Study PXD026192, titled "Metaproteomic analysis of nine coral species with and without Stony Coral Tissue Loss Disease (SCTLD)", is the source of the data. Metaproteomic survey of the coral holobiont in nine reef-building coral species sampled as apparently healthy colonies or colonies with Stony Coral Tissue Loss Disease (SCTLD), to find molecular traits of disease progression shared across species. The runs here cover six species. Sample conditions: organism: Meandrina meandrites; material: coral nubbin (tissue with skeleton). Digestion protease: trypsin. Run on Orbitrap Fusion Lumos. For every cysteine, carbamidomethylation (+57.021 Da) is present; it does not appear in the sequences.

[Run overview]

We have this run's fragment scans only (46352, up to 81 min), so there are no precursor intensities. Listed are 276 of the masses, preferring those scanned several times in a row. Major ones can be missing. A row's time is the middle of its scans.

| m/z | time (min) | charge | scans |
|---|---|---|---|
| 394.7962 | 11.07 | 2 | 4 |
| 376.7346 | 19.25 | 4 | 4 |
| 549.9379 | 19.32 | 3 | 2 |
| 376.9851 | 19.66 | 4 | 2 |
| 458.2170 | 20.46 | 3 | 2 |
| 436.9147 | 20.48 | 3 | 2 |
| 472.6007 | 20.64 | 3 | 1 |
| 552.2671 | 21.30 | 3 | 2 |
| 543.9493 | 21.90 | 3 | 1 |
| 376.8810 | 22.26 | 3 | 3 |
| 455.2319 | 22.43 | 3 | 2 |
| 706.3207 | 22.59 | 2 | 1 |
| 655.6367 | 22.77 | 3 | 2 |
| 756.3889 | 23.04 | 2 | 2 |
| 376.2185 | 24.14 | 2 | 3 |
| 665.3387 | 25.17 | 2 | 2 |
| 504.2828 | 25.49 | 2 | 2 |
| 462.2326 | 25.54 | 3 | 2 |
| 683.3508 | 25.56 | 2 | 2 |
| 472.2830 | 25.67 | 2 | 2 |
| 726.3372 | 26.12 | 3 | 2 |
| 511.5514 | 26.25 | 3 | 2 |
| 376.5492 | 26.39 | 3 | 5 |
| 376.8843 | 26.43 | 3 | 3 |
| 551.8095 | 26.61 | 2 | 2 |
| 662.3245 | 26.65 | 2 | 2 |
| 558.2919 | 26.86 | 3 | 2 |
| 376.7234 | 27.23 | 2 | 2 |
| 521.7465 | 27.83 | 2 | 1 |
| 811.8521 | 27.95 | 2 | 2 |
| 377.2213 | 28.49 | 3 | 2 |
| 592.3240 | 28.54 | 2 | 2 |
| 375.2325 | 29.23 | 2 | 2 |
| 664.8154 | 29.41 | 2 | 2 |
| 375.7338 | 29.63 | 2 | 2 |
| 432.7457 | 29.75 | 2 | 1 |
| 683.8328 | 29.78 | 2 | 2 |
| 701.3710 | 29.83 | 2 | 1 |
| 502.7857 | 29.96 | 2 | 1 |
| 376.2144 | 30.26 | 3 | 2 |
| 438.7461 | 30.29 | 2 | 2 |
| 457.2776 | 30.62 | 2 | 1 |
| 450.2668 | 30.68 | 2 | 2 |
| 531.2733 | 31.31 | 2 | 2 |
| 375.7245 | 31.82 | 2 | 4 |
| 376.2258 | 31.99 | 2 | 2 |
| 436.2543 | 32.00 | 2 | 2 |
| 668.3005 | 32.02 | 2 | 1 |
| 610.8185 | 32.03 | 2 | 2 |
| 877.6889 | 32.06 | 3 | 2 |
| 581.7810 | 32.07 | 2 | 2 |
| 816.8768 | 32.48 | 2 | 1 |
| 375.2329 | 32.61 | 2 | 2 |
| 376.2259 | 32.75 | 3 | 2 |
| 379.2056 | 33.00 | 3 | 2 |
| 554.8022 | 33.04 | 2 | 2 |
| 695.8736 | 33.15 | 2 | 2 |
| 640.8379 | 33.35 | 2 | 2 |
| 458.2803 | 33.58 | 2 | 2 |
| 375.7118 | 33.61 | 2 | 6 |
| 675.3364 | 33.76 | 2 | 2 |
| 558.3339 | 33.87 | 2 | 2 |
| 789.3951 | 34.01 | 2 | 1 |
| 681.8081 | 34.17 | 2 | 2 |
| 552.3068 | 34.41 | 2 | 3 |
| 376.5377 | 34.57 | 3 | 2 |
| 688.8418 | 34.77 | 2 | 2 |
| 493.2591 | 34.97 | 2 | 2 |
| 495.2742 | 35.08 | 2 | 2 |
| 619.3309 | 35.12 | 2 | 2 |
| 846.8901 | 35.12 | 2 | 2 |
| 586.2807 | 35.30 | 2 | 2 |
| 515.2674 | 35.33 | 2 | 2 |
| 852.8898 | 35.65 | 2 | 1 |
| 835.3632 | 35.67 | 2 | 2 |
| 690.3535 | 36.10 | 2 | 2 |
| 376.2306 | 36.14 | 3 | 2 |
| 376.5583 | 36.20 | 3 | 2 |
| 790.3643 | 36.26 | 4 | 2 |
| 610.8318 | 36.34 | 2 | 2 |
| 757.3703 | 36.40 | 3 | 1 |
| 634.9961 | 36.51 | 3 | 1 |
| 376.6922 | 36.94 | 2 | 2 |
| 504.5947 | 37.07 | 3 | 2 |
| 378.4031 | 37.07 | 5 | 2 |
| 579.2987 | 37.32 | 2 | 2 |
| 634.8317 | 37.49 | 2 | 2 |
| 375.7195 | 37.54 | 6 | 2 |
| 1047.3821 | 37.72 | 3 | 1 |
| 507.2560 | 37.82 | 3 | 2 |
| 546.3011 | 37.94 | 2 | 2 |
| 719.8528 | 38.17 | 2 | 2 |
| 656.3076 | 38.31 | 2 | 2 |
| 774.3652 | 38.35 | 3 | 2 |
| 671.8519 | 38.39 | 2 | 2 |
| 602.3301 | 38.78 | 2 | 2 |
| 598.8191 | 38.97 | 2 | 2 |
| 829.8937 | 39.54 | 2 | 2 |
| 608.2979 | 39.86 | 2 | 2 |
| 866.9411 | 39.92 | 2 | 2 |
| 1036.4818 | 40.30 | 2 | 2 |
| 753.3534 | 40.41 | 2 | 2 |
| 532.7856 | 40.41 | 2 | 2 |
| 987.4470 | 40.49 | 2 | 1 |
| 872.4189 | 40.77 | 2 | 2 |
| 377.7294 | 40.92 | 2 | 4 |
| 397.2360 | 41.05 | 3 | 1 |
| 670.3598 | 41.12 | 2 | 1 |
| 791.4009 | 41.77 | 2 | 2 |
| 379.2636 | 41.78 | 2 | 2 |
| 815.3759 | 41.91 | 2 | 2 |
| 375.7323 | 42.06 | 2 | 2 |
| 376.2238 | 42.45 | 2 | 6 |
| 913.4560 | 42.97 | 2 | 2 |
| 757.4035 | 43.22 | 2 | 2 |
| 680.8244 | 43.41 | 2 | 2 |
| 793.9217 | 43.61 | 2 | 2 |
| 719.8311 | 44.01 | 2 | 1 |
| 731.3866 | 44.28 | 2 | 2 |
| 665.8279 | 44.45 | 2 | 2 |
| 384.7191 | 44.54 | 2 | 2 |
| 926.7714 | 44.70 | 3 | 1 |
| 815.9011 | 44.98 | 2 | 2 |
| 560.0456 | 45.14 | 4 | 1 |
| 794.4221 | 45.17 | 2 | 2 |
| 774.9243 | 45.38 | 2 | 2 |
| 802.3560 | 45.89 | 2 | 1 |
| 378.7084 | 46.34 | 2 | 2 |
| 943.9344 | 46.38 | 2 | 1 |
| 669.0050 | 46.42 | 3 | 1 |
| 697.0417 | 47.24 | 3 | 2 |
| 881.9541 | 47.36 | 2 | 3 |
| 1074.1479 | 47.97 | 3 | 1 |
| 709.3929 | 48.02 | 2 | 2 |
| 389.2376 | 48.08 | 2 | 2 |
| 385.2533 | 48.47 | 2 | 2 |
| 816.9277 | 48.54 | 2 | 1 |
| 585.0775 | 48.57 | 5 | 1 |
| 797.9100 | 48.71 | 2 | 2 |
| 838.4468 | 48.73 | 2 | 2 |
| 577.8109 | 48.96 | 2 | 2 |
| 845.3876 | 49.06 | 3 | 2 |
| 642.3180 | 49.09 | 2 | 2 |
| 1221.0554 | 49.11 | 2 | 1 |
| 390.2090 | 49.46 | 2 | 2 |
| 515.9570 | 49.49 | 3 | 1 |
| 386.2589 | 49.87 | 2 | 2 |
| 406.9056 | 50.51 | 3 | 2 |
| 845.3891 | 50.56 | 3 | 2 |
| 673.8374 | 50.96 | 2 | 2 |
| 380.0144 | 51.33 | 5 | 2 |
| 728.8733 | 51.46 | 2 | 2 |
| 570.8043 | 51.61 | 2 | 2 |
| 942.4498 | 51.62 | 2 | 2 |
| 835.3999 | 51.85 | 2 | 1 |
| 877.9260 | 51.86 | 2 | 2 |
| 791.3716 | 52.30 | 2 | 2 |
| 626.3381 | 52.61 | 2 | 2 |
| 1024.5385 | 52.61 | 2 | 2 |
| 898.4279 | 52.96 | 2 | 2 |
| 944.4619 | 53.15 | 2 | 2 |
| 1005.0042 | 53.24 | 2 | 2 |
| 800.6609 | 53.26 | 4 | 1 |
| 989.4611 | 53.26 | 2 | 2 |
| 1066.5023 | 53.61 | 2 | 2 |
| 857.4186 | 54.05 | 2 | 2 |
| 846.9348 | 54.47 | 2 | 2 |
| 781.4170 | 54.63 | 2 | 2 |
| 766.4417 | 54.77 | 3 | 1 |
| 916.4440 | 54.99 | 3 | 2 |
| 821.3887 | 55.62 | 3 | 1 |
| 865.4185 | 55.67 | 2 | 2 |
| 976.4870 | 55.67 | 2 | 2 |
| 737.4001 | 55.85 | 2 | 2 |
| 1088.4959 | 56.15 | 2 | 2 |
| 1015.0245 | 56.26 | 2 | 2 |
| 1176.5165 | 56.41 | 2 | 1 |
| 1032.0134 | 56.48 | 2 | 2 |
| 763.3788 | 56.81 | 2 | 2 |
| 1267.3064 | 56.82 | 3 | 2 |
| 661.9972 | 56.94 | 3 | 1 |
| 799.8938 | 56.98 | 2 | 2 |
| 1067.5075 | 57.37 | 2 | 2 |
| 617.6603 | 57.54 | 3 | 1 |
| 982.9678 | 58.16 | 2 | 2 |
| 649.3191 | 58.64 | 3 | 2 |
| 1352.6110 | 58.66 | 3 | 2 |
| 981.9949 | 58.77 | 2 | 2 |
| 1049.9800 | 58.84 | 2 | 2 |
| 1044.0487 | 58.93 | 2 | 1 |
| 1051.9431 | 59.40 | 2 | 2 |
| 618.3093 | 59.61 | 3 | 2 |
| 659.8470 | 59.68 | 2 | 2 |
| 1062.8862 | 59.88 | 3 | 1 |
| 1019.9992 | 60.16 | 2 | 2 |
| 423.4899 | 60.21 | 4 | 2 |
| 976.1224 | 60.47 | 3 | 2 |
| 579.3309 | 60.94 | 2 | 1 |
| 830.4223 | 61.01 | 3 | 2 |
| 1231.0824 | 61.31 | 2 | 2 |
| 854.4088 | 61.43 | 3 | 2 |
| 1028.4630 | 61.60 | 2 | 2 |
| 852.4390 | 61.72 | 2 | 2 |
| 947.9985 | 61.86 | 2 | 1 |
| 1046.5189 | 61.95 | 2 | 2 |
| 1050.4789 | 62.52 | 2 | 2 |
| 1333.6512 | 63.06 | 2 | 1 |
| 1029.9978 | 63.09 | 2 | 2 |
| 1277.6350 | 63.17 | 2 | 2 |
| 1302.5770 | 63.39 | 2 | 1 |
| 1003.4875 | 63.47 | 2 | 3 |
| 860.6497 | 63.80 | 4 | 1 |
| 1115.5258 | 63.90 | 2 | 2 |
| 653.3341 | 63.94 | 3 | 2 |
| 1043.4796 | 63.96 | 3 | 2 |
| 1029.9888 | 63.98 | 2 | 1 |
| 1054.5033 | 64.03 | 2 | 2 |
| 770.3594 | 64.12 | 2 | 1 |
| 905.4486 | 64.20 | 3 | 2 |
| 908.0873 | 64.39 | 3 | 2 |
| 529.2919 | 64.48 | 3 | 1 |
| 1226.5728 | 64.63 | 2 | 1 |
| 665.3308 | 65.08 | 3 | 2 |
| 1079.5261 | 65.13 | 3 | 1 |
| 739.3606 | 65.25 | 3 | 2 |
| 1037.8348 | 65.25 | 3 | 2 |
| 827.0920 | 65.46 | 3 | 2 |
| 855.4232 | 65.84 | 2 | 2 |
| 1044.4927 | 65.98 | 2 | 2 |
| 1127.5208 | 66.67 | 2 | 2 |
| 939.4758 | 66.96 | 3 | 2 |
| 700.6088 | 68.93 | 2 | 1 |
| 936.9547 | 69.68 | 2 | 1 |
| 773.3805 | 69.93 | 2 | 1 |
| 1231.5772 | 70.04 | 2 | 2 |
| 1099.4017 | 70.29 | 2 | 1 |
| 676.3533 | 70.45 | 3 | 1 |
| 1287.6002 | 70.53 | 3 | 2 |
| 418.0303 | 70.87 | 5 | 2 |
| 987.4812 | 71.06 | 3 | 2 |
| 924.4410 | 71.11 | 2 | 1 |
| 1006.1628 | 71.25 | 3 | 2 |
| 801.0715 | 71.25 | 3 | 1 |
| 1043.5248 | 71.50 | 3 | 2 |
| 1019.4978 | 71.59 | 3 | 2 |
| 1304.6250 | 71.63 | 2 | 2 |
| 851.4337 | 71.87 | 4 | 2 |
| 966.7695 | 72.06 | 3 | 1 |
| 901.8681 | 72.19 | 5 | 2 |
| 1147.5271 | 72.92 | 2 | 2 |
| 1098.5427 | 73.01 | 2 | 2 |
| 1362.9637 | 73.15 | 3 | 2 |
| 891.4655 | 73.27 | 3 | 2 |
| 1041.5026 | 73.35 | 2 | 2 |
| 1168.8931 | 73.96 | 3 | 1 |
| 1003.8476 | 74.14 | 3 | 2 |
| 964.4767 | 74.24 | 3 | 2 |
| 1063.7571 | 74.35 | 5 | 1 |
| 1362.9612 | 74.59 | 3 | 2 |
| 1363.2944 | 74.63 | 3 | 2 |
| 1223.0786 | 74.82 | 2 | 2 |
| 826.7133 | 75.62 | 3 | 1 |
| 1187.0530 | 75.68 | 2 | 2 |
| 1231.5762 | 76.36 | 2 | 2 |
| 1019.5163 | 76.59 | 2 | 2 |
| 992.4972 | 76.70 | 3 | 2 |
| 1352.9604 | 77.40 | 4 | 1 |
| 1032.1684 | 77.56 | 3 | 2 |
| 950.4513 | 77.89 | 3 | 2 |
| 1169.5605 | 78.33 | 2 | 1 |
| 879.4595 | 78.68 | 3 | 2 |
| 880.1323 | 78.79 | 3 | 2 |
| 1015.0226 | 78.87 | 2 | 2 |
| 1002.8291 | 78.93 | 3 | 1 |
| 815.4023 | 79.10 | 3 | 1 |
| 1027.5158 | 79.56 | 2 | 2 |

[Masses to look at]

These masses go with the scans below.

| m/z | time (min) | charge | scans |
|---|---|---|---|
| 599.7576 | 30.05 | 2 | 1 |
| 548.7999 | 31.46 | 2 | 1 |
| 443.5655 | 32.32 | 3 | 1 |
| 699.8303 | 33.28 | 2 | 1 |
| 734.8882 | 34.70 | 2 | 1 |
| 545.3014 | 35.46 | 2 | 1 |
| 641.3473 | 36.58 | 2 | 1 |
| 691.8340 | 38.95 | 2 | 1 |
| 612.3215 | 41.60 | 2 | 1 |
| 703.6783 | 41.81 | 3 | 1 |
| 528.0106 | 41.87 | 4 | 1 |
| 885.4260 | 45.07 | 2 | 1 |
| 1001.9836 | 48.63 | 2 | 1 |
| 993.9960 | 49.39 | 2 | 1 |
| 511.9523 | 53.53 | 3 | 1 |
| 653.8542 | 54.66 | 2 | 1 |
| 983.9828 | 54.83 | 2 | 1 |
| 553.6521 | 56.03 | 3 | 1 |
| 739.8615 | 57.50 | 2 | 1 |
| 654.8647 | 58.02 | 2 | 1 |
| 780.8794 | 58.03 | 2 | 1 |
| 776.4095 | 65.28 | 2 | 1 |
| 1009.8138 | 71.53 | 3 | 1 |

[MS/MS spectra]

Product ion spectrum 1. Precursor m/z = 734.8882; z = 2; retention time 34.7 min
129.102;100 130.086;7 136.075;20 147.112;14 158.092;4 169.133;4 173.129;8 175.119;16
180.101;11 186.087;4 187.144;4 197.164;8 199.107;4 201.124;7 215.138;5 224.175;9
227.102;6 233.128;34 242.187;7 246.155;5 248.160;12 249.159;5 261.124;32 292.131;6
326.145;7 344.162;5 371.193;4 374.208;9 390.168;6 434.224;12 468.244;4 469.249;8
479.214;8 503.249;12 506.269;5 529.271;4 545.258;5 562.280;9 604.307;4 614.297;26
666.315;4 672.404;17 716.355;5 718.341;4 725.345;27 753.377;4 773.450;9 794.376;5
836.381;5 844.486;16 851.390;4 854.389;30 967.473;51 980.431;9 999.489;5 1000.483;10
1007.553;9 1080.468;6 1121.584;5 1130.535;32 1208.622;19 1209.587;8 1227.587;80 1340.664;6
Peptide candidates:
* KLPYIEYQGETK	0.99
Fragment assignments:
y1: 147.112
y2: 248.160
y4: 434.224
y5: 562.280
y6: 725.345
y7: 854.389
y8: 967.473
y9: 1130.535
y10: 1227.587
y10^2: 614.297
y11: 1340.664
b2: 242.187
y1-H2O: 129.102
y1-NH3: 130.086
y5-NH3: 545.258
y7-H2O: 836.381
y10-H2O: 1209.587
b2-H2O: 224.175
internal-QG-CO: 158.092
internal-QG: 186.087
internal-PY-CO: 233.128
internal-PY: 261.124
internal-YQ: 292.131
internal-LPY: 374.208
internal-PYIE: 503.249
internal-PYIEY: 666.315
imm(Y): 136.075

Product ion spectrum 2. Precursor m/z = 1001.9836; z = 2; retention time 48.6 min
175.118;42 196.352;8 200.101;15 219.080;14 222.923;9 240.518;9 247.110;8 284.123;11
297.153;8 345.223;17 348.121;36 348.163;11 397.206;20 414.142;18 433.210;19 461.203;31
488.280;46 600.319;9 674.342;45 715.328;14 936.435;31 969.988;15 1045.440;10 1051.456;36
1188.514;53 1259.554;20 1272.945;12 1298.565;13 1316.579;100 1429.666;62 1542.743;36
Peptide candidates:
* AM[Oxidation]EIILGAHDFDADLAER	0.99
Fragment assignments:
y1: 175.118
y4: 488.280
y6: 674.342
y8: 936.435
y9: 1051.456
y10: 1188.514
y11: 1259.554
y12: 1316.579
y13: 1429.666
y13^2: 715.328
y14: 1542.743
b2: 219.080
b3: 348.121
b4: 461.203
y12-H2O: 1298.565
b3-CH4SO: 284.123
b4-CH4SO: 397.206
a4: 433.210

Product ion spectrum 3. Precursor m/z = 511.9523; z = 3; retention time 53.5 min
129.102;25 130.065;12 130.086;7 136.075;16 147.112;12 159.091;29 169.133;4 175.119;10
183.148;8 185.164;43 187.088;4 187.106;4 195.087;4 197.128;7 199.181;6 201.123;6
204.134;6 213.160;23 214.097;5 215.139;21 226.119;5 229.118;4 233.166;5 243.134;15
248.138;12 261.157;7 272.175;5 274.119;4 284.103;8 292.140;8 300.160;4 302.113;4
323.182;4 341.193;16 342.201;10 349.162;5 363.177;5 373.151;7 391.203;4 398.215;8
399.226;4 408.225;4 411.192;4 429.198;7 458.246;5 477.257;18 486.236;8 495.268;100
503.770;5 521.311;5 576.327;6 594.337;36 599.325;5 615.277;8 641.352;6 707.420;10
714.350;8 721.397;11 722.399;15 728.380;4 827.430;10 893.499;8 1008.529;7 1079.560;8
Peptide candidates:
* VLEIADWVIPGHGK	0.45
* VLELADWVIPGHGK	0.45
I/L variants: identical fragment masses.
Fragment assignments for the first candidate:
y1: 147.112
y2: 204.134
y3: 341.193
y4: 398.215
y5: 495.268
y5^2: 248.138
y7: 707.420
y8: 893.499
y9: 1008.529
y10: 1079.560
b2: 213.160
b3: 342.201
b6: 641.352
b7: 827.430
y1-H2O: 129.102
y1-NH3: 130.086
y2-NH3: 187.106
y3-H2O: 323.182
a2: 185.164
internal-GH: 195.087
internal-LE-CO: 215.139
internal-LE: 243.134
internal-DW-CO: 274.119
internal-PGH: 292.140
internal-DW: 302.113
internal-PGHG: 349.162
internal-ADW: 373.151
internal-EIAD: 429.198
internal-IADW: 486.236
imm(W): 159.091

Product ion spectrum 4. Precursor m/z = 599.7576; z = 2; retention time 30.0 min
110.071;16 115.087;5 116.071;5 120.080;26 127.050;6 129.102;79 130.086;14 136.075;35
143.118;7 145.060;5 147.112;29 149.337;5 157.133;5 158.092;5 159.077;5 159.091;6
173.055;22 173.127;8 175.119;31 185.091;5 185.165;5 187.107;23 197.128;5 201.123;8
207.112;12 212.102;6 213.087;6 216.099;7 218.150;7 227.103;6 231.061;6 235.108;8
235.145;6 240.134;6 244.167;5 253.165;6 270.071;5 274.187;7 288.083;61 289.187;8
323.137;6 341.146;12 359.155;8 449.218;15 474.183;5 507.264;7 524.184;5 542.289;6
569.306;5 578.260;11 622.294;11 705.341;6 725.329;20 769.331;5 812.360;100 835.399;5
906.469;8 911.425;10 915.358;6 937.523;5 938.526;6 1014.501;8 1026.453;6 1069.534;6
Peptide candidates:
* GDDVSFECAAK	0.99
Fragment assignments:
y1: 147.112
y2: 218.150
y3: 289.187
y4: 449.218
y5: 578.260
y6: 725.329
y7: 812.360
y8: 911.425
y9: 1026.453
b2: 173.055
b3: 288.083
b5: 474.183
y1-H2O: 129.102
y1-NH3: 130.086
y2-NH3: 201.123
b3-H2O: 270.071
a2: 145.060
internal-VS: 187.107
internal-SF-CO: 207.112
internal-DD: 231.061
internal-SF: 235.108
internal-SFEC: 524.184
imm(F): 120.080

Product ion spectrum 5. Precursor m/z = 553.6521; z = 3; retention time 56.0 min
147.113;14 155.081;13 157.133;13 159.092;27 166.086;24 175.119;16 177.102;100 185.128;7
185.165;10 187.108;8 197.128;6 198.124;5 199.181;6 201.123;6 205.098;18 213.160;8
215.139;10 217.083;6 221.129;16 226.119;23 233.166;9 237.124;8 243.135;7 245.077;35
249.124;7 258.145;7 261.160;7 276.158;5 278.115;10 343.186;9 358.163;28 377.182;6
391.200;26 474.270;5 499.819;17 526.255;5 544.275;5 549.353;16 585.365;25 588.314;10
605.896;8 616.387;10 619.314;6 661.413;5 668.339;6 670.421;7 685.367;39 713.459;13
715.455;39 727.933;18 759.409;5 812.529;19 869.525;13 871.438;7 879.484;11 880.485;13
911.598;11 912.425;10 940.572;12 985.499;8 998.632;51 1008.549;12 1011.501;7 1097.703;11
Peptide candidates:
* GFDELVSVVKPIVEK	0.99
Fragment assignments:
y1: 147.113
y2: 276.158
y5: 585.365
y6: 713.459
y7: 812.529
y8: 911.598
y9: 998.632
y9^2: 499.819
y10: 1097.703
y10^2: 549.353
y11^2: 605.896
y12^2: 670.421
y13^2: 727.933
b2: 205.098
y2-H2O: 258.145
y12-H2O^2: 661.413
a2: 177.102
internal-DEL: 358.163

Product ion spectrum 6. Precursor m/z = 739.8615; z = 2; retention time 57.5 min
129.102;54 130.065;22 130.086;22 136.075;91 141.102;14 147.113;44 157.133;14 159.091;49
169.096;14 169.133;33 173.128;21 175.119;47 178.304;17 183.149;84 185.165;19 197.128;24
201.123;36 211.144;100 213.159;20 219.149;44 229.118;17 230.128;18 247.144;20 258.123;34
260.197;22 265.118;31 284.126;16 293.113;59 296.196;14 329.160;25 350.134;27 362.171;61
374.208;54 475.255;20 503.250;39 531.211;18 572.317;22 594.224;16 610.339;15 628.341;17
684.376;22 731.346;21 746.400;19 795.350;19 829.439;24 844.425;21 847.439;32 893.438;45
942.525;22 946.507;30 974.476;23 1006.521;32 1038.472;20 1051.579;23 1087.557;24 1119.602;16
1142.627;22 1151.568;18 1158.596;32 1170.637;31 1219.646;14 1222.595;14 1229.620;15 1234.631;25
Peptide candidates:
* WAALELWM[Oxidation]AESR	0.90
Fragment assignments:
y1: 175.119
y6: 795.350
b2: 258.123
b3: 329.160
b6: 684.376
y7-CH4SO: 844.425
a2: 230.128
prec-NH3^2: 731.346
imm(W): 159.091

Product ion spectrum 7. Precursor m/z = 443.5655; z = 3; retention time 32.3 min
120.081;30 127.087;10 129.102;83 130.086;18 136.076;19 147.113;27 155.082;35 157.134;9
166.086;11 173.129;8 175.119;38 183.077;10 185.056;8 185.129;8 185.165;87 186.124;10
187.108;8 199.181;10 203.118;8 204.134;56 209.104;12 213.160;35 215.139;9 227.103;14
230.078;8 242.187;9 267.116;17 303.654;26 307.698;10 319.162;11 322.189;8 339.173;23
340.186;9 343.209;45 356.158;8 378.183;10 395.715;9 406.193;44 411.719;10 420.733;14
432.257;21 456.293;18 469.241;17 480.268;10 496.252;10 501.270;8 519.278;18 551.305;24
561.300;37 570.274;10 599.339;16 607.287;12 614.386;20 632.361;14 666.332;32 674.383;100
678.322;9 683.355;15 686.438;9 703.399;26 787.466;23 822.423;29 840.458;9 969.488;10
Peptide candidates:
* LVM[Oxidation]FGVDAHPAR	0.99
Fragment assignments:
y1: 175.119
y3: 343.209
y4: 480.268
y5: 551.305
y6: 666.332
y8: 822.423
y8^2: 411.719
y9: 969.488
b2: 213.160
a2: 185.165
imm(F): 120.081

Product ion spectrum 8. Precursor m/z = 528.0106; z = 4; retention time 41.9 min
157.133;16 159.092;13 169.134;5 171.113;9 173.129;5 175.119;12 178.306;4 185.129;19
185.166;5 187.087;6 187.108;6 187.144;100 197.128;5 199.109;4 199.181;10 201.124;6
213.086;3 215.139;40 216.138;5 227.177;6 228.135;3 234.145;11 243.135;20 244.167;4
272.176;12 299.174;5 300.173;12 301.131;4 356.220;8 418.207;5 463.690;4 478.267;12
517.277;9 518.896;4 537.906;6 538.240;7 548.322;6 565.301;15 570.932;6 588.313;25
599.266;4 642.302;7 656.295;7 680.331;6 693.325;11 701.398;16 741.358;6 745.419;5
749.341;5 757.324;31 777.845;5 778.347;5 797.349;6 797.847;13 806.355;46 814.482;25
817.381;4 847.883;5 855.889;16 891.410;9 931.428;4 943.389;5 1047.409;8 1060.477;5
Peptide candidates:
* TLLAVGGWNHENHN[Deamidated]SPFSK	0.98
Fragment assignments:
y2: 234.145
y4: 478.267
y5: 565.301
y6: 680.331
y7: 817.381
y8: 931.428
y9: 1060.477
y10^2: 599.266
y11^2: 656.295
y12^2: 749.341
y13^2: 777.845
y13^3: 518.896
y14^2: 806.355
y14^3: 537.906
y15^2: 855.889
y15^3: 570.932
y16^2: 891.410
b2: 215.139
y2-H2O: 216.138
y14-H2O^2: 797.349
y14-NH3^2: 797.847
b2-H2O: 197.128
a2: 187.144
internal-LA-CO: 157.133
internal-AV: 171.113
internal-LA: 185.129
internal-LL-CO: 199.181
internal-LL: 227.177
internal-AVG: 228.135
internal-WN: 301.131
imm(W): 159.092
y14^3 isotope: 538.240
y13^2 isotope: 778.347

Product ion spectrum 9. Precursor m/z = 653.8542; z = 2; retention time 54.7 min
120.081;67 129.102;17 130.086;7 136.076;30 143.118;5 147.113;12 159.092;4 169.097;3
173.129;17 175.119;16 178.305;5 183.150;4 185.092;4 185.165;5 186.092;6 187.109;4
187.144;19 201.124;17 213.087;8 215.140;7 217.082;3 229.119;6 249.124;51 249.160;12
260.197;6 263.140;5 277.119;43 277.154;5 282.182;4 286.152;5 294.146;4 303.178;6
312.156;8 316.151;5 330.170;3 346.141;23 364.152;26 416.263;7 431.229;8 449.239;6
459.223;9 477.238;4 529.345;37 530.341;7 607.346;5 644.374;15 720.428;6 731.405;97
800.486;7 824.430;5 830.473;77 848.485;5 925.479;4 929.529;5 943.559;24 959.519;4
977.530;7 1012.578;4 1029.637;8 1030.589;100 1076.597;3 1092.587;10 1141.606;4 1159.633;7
Peptide candidates:
* FESLVSDLIQR	0.99
Fragment assignments:
y1: 175.119
y2: 303.178
y3: 416.263
y4: 529.345
y5: 644.374
y6: 731.405
y7: 830.473
y8: 943.559
y9: 1030.589
y10: 1159.633
b2: 277.119
b3: 364.152
b4: 477.238
y2-NH3: 286.152
y9-H2O: 1012.578
b3-H2O: 346.141
b4-H2O: 459.223
a2: 249.124
a4: 449.239
internal-VS-H2O: 169.097
internal-SL-CO: 173.129
internal-VS: 187.109
internal-SL: 201.124
internal-ES: 217.082
internal-DL: 229.119
internal-SDL: 316.151
imm(F): 120.081

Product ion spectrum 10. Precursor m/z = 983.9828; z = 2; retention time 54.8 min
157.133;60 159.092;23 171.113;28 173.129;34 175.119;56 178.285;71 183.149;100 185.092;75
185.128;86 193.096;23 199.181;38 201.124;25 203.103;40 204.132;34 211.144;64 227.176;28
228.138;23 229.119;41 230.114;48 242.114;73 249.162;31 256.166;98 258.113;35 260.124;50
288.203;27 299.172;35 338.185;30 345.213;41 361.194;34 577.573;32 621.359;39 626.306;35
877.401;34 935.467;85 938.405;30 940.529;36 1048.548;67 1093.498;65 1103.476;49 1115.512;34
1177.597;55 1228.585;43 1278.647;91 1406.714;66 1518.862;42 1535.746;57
Peptide candidates:
* TTTQQ[Deamidated]QTEIAQDIFWR	0.85
* something unlisted	0.15
Fragment assignments:
y1: 175.119
y2: 361.194
y4: 621.359
y7: 935.467
y8: 1048.548
y9: 1177.597
y10: 1278.647
y11: 1406.714
y12: 1535.746
b2: 203.103
b2-H2O: 185.092
imm(W): 159.092

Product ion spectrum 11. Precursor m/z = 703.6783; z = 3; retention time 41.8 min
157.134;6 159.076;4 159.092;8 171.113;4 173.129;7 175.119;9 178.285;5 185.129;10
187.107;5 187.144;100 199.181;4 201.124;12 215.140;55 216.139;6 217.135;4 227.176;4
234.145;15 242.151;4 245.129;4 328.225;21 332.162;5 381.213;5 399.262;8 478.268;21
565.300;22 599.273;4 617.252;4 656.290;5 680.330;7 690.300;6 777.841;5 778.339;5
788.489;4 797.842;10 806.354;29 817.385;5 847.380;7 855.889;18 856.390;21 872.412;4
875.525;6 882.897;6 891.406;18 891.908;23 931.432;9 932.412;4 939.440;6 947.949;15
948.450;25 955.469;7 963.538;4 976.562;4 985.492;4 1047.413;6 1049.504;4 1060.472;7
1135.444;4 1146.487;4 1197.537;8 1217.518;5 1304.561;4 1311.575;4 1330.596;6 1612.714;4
Same neutral mass as scan 8, in a different charge state and at about the same time. Recurring here: that scan's y8, y9, y10^2, y11^2, y13^2, y14^2, y15^2 and y16^2.
Peptide candidates:
* TLLAVGGWNHENHN[Deamidated]SPFSK	0.99
Fragment assignments:
y2: 234.145
y3: 381.213
y4: 478.268
y5: 565.300
y6: 680.330
y7: 817.385
y8: 931.432
y9: 1060.472
y10: 1197.537
y10^2: 599.273
y11: 1311.575
y11^2: 656.290
y13^2: 777.841
y14^2: 806.354
y15^2: 855.889
y16^2: 891.406
y17^2: 947.949
b2: 215.140
b3: 328.225
b4: 399.262
y14-NH3^2: 797.842
y15-NH3^2: 847.380
y16-NH3^2: 882.897
y17-NH3^2: 939.440
b16-NH3^2: 856.390
a2: 187.144
internal-LA-CO: 157.134
internal-AV: 171.113
internal-LA: 185.129
internal-LL-CO: 199.181
internal-PF-CO: 217.135
internal-LL: 227.176
internal-PF: 245.129
internal-SPF: 332.162
imm(W): 159.092
y13^2 isotope: 778.339
y16^2 isotope: 891.908
y17^2 isotope: 948.450

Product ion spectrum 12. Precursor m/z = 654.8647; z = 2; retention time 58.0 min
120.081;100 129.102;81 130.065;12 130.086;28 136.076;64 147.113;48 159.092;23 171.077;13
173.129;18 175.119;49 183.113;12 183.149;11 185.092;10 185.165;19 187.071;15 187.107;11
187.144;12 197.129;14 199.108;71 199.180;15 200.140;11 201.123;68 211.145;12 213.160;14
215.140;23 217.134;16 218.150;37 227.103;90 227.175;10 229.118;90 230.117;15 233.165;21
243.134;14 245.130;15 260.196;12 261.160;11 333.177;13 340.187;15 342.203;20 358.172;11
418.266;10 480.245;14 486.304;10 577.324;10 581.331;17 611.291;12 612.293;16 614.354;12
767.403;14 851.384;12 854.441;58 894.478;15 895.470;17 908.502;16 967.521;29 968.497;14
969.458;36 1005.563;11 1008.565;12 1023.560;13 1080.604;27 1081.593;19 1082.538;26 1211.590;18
Peptide candidates:
* VELLSWYSAIK	0.99
Fragment assignments:
y1: 147.113
y2: 260.196
y4: 418.266
y5: 581.331
y6: 767.403
y7: 854.441
y8: 967.521
y9: 1080.604
b2: 229.118
b3: 342.203
y1-H2O: 129.102
y1-NH3: 130.086
a2: 201.123
imm(Y): 136.076
imm(W): 159.092

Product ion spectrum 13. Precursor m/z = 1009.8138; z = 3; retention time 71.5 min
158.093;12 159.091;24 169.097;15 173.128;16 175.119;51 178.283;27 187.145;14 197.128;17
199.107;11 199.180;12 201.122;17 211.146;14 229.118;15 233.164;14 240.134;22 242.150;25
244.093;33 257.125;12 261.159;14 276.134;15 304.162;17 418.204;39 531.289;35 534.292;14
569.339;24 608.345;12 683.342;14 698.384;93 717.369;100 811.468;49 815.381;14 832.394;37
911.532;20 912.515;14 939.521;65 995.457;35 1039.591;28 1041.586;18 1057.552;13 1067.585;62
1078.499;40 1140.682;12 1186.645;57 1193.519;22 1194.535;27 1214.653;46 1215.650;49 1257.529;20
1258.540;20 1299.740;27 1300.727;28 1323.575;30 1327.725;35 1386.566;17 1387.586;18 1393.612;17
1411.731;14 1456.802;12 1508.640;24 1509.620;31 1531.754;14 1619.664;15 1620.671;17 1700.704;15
Peptide candidates:
* LRDALELQQFIQDSEDMYDWLNER	0.99
Fragment assignments:
y1: 175.119
y2: 304.162
y3: 418.204
y4: 531.289
y5: 717.369
y6: 832.394
y7: 995.457
b5: 569.339
b6: 698.384
b7: 811.468
b8: 939.521
b9: 1067.585
b9^2: 534.292
b10: 1214.653
b11: 1327.725
y1-NH3: 158.093
a8: 911.532
a9: 1039.591
a11: 1299.740
internal-FI-CO: 233.164
internal-LQ: 242.150
internal-QD: 244.093
internal-QQ: 257.125
internal-FI: 261.159
internal-QF: 276.134
imm(W): 159.091
b10 isotope: 1215.650

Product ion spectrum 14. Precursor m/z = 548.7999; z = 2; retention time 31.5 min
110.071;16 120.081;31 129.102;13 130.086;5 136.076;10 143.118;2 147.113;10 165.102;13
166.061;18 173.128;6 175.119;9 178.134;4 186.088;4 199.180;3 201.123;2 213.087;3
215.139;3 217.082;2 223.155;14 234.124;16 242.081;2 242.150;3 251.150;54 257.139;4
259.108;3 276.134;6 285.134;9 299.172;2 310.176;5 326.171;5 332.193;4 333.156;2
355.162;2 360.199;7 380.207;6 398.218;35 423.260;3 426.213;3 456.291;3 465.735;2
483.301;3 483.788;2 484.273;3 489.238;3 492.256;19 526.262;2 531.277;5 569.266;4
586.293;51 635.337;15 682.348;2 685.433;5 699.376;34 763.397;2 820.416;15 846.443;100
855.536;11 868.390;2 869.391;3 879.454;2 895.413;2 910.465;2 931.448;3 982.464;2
Peptide candidates:
* LHFLPEQGR	0.99
Fragment assignments:
y1: 175.119
y3: 360.199
y4: 489.238
y5: 586.293
y6: 699.376
y7: 846.443
y8^2: 492.256
b2: 251.150
b3: 398.218
y5-NH3: 569.266
y5-NH3^2: 285.134
y6-NH3: 682.348
b3-H2O: 380.207
a2: 223.155
internal-QG: 186.088
internal-PEQ: 355.162
imm(H): 110.071
imm(F): 120.081

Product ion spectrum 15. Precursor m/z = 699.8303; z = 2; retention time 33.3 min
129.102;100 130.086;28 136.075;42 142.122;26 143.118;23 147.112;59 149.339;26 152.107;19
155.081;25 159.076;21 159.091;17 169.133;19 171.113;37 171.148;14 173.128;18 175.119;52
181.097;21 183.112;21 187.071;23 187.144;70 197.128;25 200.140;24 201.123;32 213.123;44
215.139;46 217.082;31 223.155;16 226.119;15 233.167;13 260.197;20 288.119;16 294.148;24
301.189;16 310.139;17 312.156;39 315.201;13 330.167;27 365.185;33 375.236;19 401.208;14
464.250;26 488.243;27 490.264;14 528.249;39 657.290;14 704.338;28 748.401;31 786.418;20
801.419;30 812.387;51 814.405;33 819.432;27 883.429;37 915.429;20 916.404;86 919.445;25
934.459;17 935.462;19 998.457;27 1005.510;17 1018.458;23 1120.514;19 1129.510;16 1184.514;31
Peptide candidates:
* LTDADAGNLYAM[Oxidation]K	0.99
Fragment assignments:
y1: 147.112
y2: 294.148
y3: 365.185
y4: 528.249
y7: 812.387
y8: 883.429
y9: 998.457
y11: 1184.514
b2: 215.139
b3: 330.167
b4: 401.208
y1-H2O: 129.102
y1-NH3: 130.086
y3-CH4SO: 301.189
y4-CH4SO: 464.250
y7-CH4SO: 748.401
y8-CH4SO: 819.432
y9-CH4SO: 934.459
b2-H2O: 197.128
b3-H2O: 312.156
a2: 187.144
internal-TDA: 288.119
imm(Y): 136.075
y9-CH4SO isotope: 935.462

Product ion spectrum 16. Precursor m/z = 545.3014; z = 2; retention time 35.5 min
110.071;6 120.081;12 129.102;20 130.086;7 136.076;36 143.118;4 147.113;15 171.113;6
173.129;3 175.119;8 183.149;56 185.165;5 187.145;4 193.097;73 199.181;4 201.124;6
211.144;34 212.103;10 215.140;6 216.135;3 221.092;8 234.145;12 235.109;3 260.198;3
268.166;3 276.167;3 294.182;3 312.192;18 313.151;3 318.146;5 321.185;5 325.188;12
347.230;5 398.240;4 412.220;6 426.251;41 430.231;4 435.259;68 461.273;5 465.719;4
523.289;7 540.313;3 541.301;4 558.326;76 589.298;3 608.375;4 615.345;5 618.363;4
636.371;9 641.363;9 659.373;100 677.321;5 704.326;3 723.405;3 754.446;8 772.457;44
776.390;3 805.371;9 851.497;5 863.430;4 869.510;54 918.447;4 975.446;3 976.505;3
Peptide candidates:
* GYPLTPNLSK	0.99
Fragment assignments:
y1: 147.113
y2: 234.145
y3: 347.230
y4: 461.273
y5: 558.326
y6: 659.373
y7: 772.457
y8: 869.510
y8^2: 435.259
b2: 221.092
b3: 318.146
y1-H2O: 129.102
y1-NH3: 130.086
y2-H2O: 216.135
y5-H2O: 540.313
y5-NH3: 541.301
y6-H2O: 641.363
y6-H2O^2: 321.185
y7-H2O: 754.446
y8-H2O: 851.497
y8-H2O^2: 426.251
a2: 193.097
internal-LS-CO: 173.129
internal-PL-CO: 183.149
internal-LT-CO: 187.145
internal-LS: 201.124
internal-PL: 211.144
internal-PN: 212.103
internal-LT: 215.140
internal-PLT-H2O: 294.182
internal-PLT: 312.192
internal-TPN: 313.151
internal-PNL: 325.188
internal-PNLS: 412.220
internal-PLTPN: 523.289
internal-PLTPNL: 636.371
imm(Y): 136.076

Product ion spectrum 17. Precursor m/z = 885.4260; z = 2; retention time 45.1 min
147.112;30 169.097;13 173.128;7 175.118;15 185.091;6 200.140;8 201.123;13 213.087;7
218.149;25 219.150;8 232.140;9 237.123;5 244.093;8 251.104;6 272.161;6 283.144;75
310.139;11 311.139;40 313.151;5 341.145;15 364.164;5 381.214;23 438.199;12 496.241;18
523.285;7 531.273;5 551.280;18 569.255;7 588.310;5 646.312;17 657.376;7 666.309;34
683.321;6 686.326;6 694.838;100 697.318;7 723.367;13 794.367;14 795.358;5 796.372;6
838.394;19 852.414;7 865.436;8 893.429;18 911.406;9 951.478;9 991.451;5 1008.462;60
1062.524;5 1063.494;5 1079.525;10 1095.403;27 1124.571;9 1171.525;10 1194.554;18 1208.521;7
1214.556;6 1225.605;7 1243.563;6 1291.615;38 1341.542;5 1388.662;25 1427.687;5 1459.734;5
Peptide candidates:
* FYAPPDQIDQVDYAK	0.99
Fragment assignments:
y1: 147.112
y2: 218.149
y3: 381.214
y4: 496.241
y6: 723.367
y7: 838.394
y8: 951.478
y10: 1194.554
y11: 1291.615
y11^2: 646.312
y12: 1388.662
y12^2: 694.838
b2: 311.139
y2-H2O: 200.140
y2-NH3: 201.123
y12-NH3^2: 686.326
b3-H2O: 364.164
a2: 283.144
internal-AP: 169.097
internal-PD-CO: 185.091
internal-PD: 213.087
internal-DQ: 244.093
internal-PPD: 310.139
internal-PDQ: 341.145
internal-PPDQ: 438.199
internal-PPDQI: 551.280
internal-PDQID: 569.255
internal-PPDQID: 666.309
internal-PDQIDQ: 697.318

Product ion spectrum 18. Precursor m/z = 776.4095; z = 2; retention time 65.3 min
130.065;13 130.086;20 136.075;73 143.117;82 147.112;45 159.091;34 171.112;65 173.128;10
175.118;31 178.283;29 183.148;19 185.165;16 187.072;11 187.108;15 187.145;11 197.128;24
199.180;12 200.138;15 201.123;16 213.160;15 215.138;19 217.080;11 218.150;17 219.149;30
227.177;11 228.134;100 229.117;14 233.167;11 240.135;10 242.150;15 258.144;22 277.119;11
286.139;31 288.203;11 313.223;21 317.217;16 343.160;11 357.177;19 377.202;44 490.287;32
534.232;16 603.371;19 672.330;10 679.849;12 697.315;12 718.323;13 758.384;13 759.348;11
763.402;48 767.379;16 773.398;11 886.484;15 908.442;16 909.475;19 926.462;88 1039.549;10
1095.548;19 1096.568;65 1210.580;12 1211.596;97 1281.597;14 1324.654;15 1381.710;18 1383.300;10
Peptide candidates:
* VAGLDGLYCLLTEK	0.99
Fragment assignments:
y1: 147.112
y3: 377.202
y4: 490.287
y5: 603.371
y6: 763.402
y7: 926.462
y8: 1039.549
y9: 1096.568
y10: 1211.596
y12: 1381.710
b2: 171.112
b3: 228.134
y1-NH3: 130.086
y2-H2O: 258.144
y7-H2O: 908.442
a2: 143.117
a3: 200.138
internal-LT-CO: 187.145
internal-LT-H2O: 197.128
internal-LL-CO: 199.180
internal-LD-CO: 201.123
internal-LT: 215.138
internal-LL: 227.177
internal-LD: 229.117
internal-AGL: 242.150
internal-GLD: 286.139
internal-GLDG: 343.160
internal-AGLD: 357.177
imm(Y): 136.075

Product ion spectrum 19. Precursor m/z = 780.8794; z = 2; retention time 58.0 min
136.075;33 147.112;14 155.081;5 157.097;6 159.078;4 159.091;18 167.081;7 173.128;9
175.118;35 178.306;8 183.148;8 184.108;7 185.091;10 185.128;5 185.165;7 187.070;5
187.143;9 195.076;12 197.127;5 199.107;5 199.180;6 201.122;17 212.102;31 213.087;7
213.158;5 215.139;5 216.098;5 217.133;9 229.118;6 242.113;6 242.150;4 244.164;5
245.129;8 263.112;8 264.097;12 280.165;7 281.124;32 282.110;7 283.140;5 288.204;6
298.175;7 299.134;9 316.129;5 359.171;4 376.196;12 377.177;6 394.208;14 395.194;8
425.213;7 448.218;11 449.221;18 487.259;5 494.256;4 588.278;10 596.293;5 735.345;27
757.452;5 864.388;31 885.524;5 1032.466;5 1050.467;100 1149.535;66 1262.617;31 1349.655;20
Peptide candidates:
* NPSLVWEFYSYR	0.99
Fragment assignments:
y1: 175.118
y3: 425.213
y4: 588.278
y5: 735.345
y6: 864.388
y7: 1050.467
y8: 1149.535
y9: 1262.617
y10: 1349.655
b2: 212.102
b3: 299.134
b2-NH3: 195.076
b3-H2O: 281.124
b3-NH3: 282.110
b4-H2O: 394.208
b4-NH3: 395.194
b5-NH3: 494.256
a2: 184.108
internal-PS-CO: 157.097
internal-PS-H2O: 167.081
internal-SL-CO: 173.128
internal-PS: 185.091
internal-LV-CO: 185.165
internal-SL: 201.122
internal-LV: 213.158
internal-PSL-H2O: 280.165
internal-PSL: 298.175
internal-WE: 316.129
imm(Y): 136.075
imm(W): 159.091

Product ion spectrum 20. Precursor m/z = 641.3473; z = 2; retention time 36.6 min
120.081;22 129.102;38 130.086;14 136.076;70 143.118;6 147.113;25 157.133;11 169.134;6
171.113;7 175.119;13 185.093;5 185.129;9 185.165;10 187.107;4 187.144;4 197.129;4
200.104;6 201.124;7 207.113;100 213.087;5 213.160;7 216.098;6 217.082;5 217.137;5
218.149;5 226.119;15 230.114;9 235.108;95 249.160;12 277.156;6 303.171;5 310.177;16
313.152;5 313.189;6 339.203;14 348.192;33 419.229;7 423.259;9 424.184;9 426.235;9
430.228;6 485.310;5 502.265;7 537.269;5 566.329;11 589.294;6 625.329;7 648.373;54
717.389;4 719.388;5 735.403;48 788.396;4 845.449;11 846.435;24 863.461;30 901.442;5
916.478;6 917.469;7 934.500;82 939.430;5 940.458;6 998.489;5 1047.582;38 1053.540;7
Peptide candidates:
* AYLAQSPQLYK	0.99
Fragment assignments:
y1: 147.113
y2: 310.177
y3: 423.259
y5: 648.373
y6: 735.403
y7: 863.461
y8: 934.500
y9: 1047.582
b2: 235.108
b3: 348.192
b4: 419.229
y1-H2O: 129.102
y1-NH3: 130.086
y6-H2O: 717.389
y7-H2O: 845.449
y7-NH3: 846.435
y8-NH3: 917.469
a2: 207.113
internal-LA-CO: 157.133
internal-SP: 185.093
internal-LA: 185.129
internal-AQ: 200.104
internal-QS: 216.098
internal-PQ: 226.119
internal-YL-CO: 249.160
internal-YL: 277.156
internal-QSP: 313.152
internal-LAQ: 313.189
internal-PQL: 339.203
internal-SPQL: 426.235
internal-PQLY: 502.265
imm(Y): 136.076

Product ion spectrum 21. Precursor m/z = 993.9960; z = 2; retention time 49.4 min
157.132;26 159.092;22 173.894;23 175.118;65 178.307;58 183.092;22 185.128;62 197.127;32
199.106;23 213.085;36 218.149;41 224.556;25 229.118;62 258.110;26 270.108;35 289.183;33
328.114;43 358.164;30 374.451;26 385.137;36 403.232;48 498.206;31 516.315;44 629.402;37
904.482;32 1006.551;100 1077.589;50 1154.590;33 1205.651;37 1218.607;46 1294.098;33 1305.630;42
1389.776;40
Peptide candidates:
* LALGPDDSDAQQM[Oxidation]LLNAAK	0.99
Fragment assignments:
y2: 218.149
y3: 289.183
y4: 403.232
y5: 516.315
y6: 629.402
y8: 904.482
y11: 1218.607
y12: 1305.630
b2: 185.128
a2: 157.132
internal-GPD: 270.108
internal-PDD: 328.114

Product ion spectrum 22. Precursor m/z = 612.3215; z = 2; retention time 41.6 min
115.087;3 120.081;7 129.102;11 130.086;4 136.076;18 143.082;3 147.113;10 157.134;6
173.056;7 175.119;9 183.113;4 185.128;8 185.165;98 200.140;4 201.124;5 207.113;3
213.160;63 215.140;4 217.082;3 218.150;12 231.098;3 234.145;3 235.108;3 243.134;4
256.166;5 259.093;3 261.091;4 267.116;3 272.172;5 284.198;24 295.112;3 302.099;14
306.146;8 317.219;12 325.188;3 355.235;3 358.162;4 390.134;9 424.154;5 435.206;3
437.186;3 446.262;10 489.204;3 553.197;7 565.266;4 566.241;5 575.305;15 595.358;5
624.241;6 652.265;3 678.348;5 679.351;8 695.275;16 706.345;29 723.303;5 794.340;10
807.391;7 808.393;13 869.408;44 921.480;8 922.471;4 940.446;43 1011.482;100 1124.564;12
Peptide candidates:
* VLAAYMEEVAK	0.99
Fragment assignments:
y1: 147.113
y2: 218.150
y3: 317.219
y4: 446.262
y5: 575.305
y6: 706.345
y7: 869.408
y7^2: 435.206
y8: 940.446
y9: 1011.482
y10: 1124.564
b2: 213.160
b3: 284.198
b4: 355.235
y1-H2O: 129.102
y1-NH3: 130.086
y2-H2O: 200.140
y2-NH3: 201.124
a2: 185.165
internal-AA-CO: 115.087
internal-AA: 143.082
internal-LA-CO: 157.134
internal-LA: 185.128
internal-AY-CO: 207.113
internal-EE-CO: 231.098
internal-AY: 235.108
internal-LAA: 256.166
internal-EE: 259.093
internal-ME: 261.091
internal-YM-CO: 267.116
internal-YM: 295.112
internal-AAY: 306.146
internal-EEV: 358.162
internal-MEE: 390.134
internal-YME: 424.154
internal-AAYM: 437.186
internal-MEEV: 489.204
internal-YMEE: 553.197
imm(Y): 136.076

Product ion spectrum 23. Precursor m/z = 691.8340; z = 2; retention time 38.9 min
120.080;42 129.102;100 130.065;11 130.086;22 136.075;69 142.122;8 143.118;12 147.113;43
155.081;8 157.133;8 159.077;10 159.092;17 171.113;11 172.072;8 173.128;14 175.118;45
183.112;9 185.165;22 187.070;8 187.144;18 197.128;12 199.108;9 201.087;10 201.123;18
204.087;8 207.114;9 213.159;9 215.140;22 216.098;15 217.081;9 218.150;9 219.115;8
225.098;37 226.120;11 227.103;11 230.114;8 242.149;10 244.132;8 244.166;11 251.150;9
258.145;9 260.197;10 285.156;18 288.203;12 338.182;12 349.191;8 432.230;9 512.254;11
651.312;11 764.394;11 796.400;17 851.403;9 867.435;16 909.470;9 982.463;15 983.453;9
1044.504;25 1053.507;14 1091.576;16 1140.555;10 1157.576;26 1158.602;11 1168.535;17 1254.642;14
Against scan 15, the neutral mass is about 15.99 Da lighter. Shared peaks include scan 15's b2 and y1. Moved by the same mass: that scan's y3 to 349.191, y4 to 512.254, y7 to 796.400, y8 to 867.435, y9 to 982.463.
Peptide candidates:
* LTDADAGNLYAMK	0.98
Fragment assignments:
y1: 147.113
y3: 349.191
y4: 512.254
y7: 796.400
y8: 867.435
y9: 982.463
y10: 1053.507
y11: 1168.535
b2: 215.140
y1-H2O: 129.102
y1-NH3: 130.086
b2-H2O: 197.128
a2: 187.144
internal-GNL: 285.156
imm(Y): 136.075

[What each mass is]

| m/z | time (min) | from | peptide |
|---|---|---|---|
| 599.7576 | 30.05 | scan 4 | GDDVSFECAAK |
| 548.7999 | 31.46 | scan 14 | LHFLPEQGR |
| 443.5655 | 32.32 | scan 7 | LVM[Oxidation]FGVDAHPAR |
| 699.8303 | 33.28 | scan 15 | LTDADAGNLYAM[Oxidation]K |
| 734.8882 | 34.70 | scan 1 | KLPYIEYQGETK |
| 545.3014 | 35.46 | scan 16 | GYPLTPNLSK |
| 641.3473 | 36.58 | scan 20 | AYLAQSPQLYK |
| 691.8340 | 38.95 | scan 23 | LTDADAGNLYAMK |
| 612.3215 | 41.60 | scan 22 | VLAAYMEEVAK |
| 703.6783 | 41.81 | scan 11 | TLLAVGGWNHENHN[Deamidated]SPFSK |
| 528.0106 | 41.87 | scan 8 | TLLAVGGWNHENHN[Deamidated]SPFSK |
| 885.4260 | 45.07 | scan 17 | FYAPPDQIDQVDYAK |
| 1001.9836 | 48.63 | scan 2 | AM[Oxidation]EIILGAHDFDADLAER |
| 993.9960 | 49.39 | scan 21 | LALGPDDSDAQQM[Oxidation]LLNAAK |
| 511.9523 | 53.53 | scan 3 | VLEIADWVIPGHGK (I or L uncertain) |
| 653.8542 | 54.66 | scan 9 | FESLVSDLIQR |
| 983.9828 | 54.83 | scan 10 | TTTQQ[Deamidated]QTEIAQDIFWR |
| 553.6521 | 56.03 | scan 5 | GFDELVSVVKPIVEK |
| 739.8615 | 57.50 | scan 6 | WAALELWM[Oxidation]AESR |
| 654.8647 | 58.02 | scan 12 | VELLSWYSAIK |
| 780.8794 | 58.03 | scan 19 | NPSLVWEFYSYR |
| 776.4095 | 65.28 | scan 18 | VAGLDGLYCLLTEK |
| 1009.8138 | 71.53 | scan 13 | LRDALELQQFIQDSEDMYDWLNER |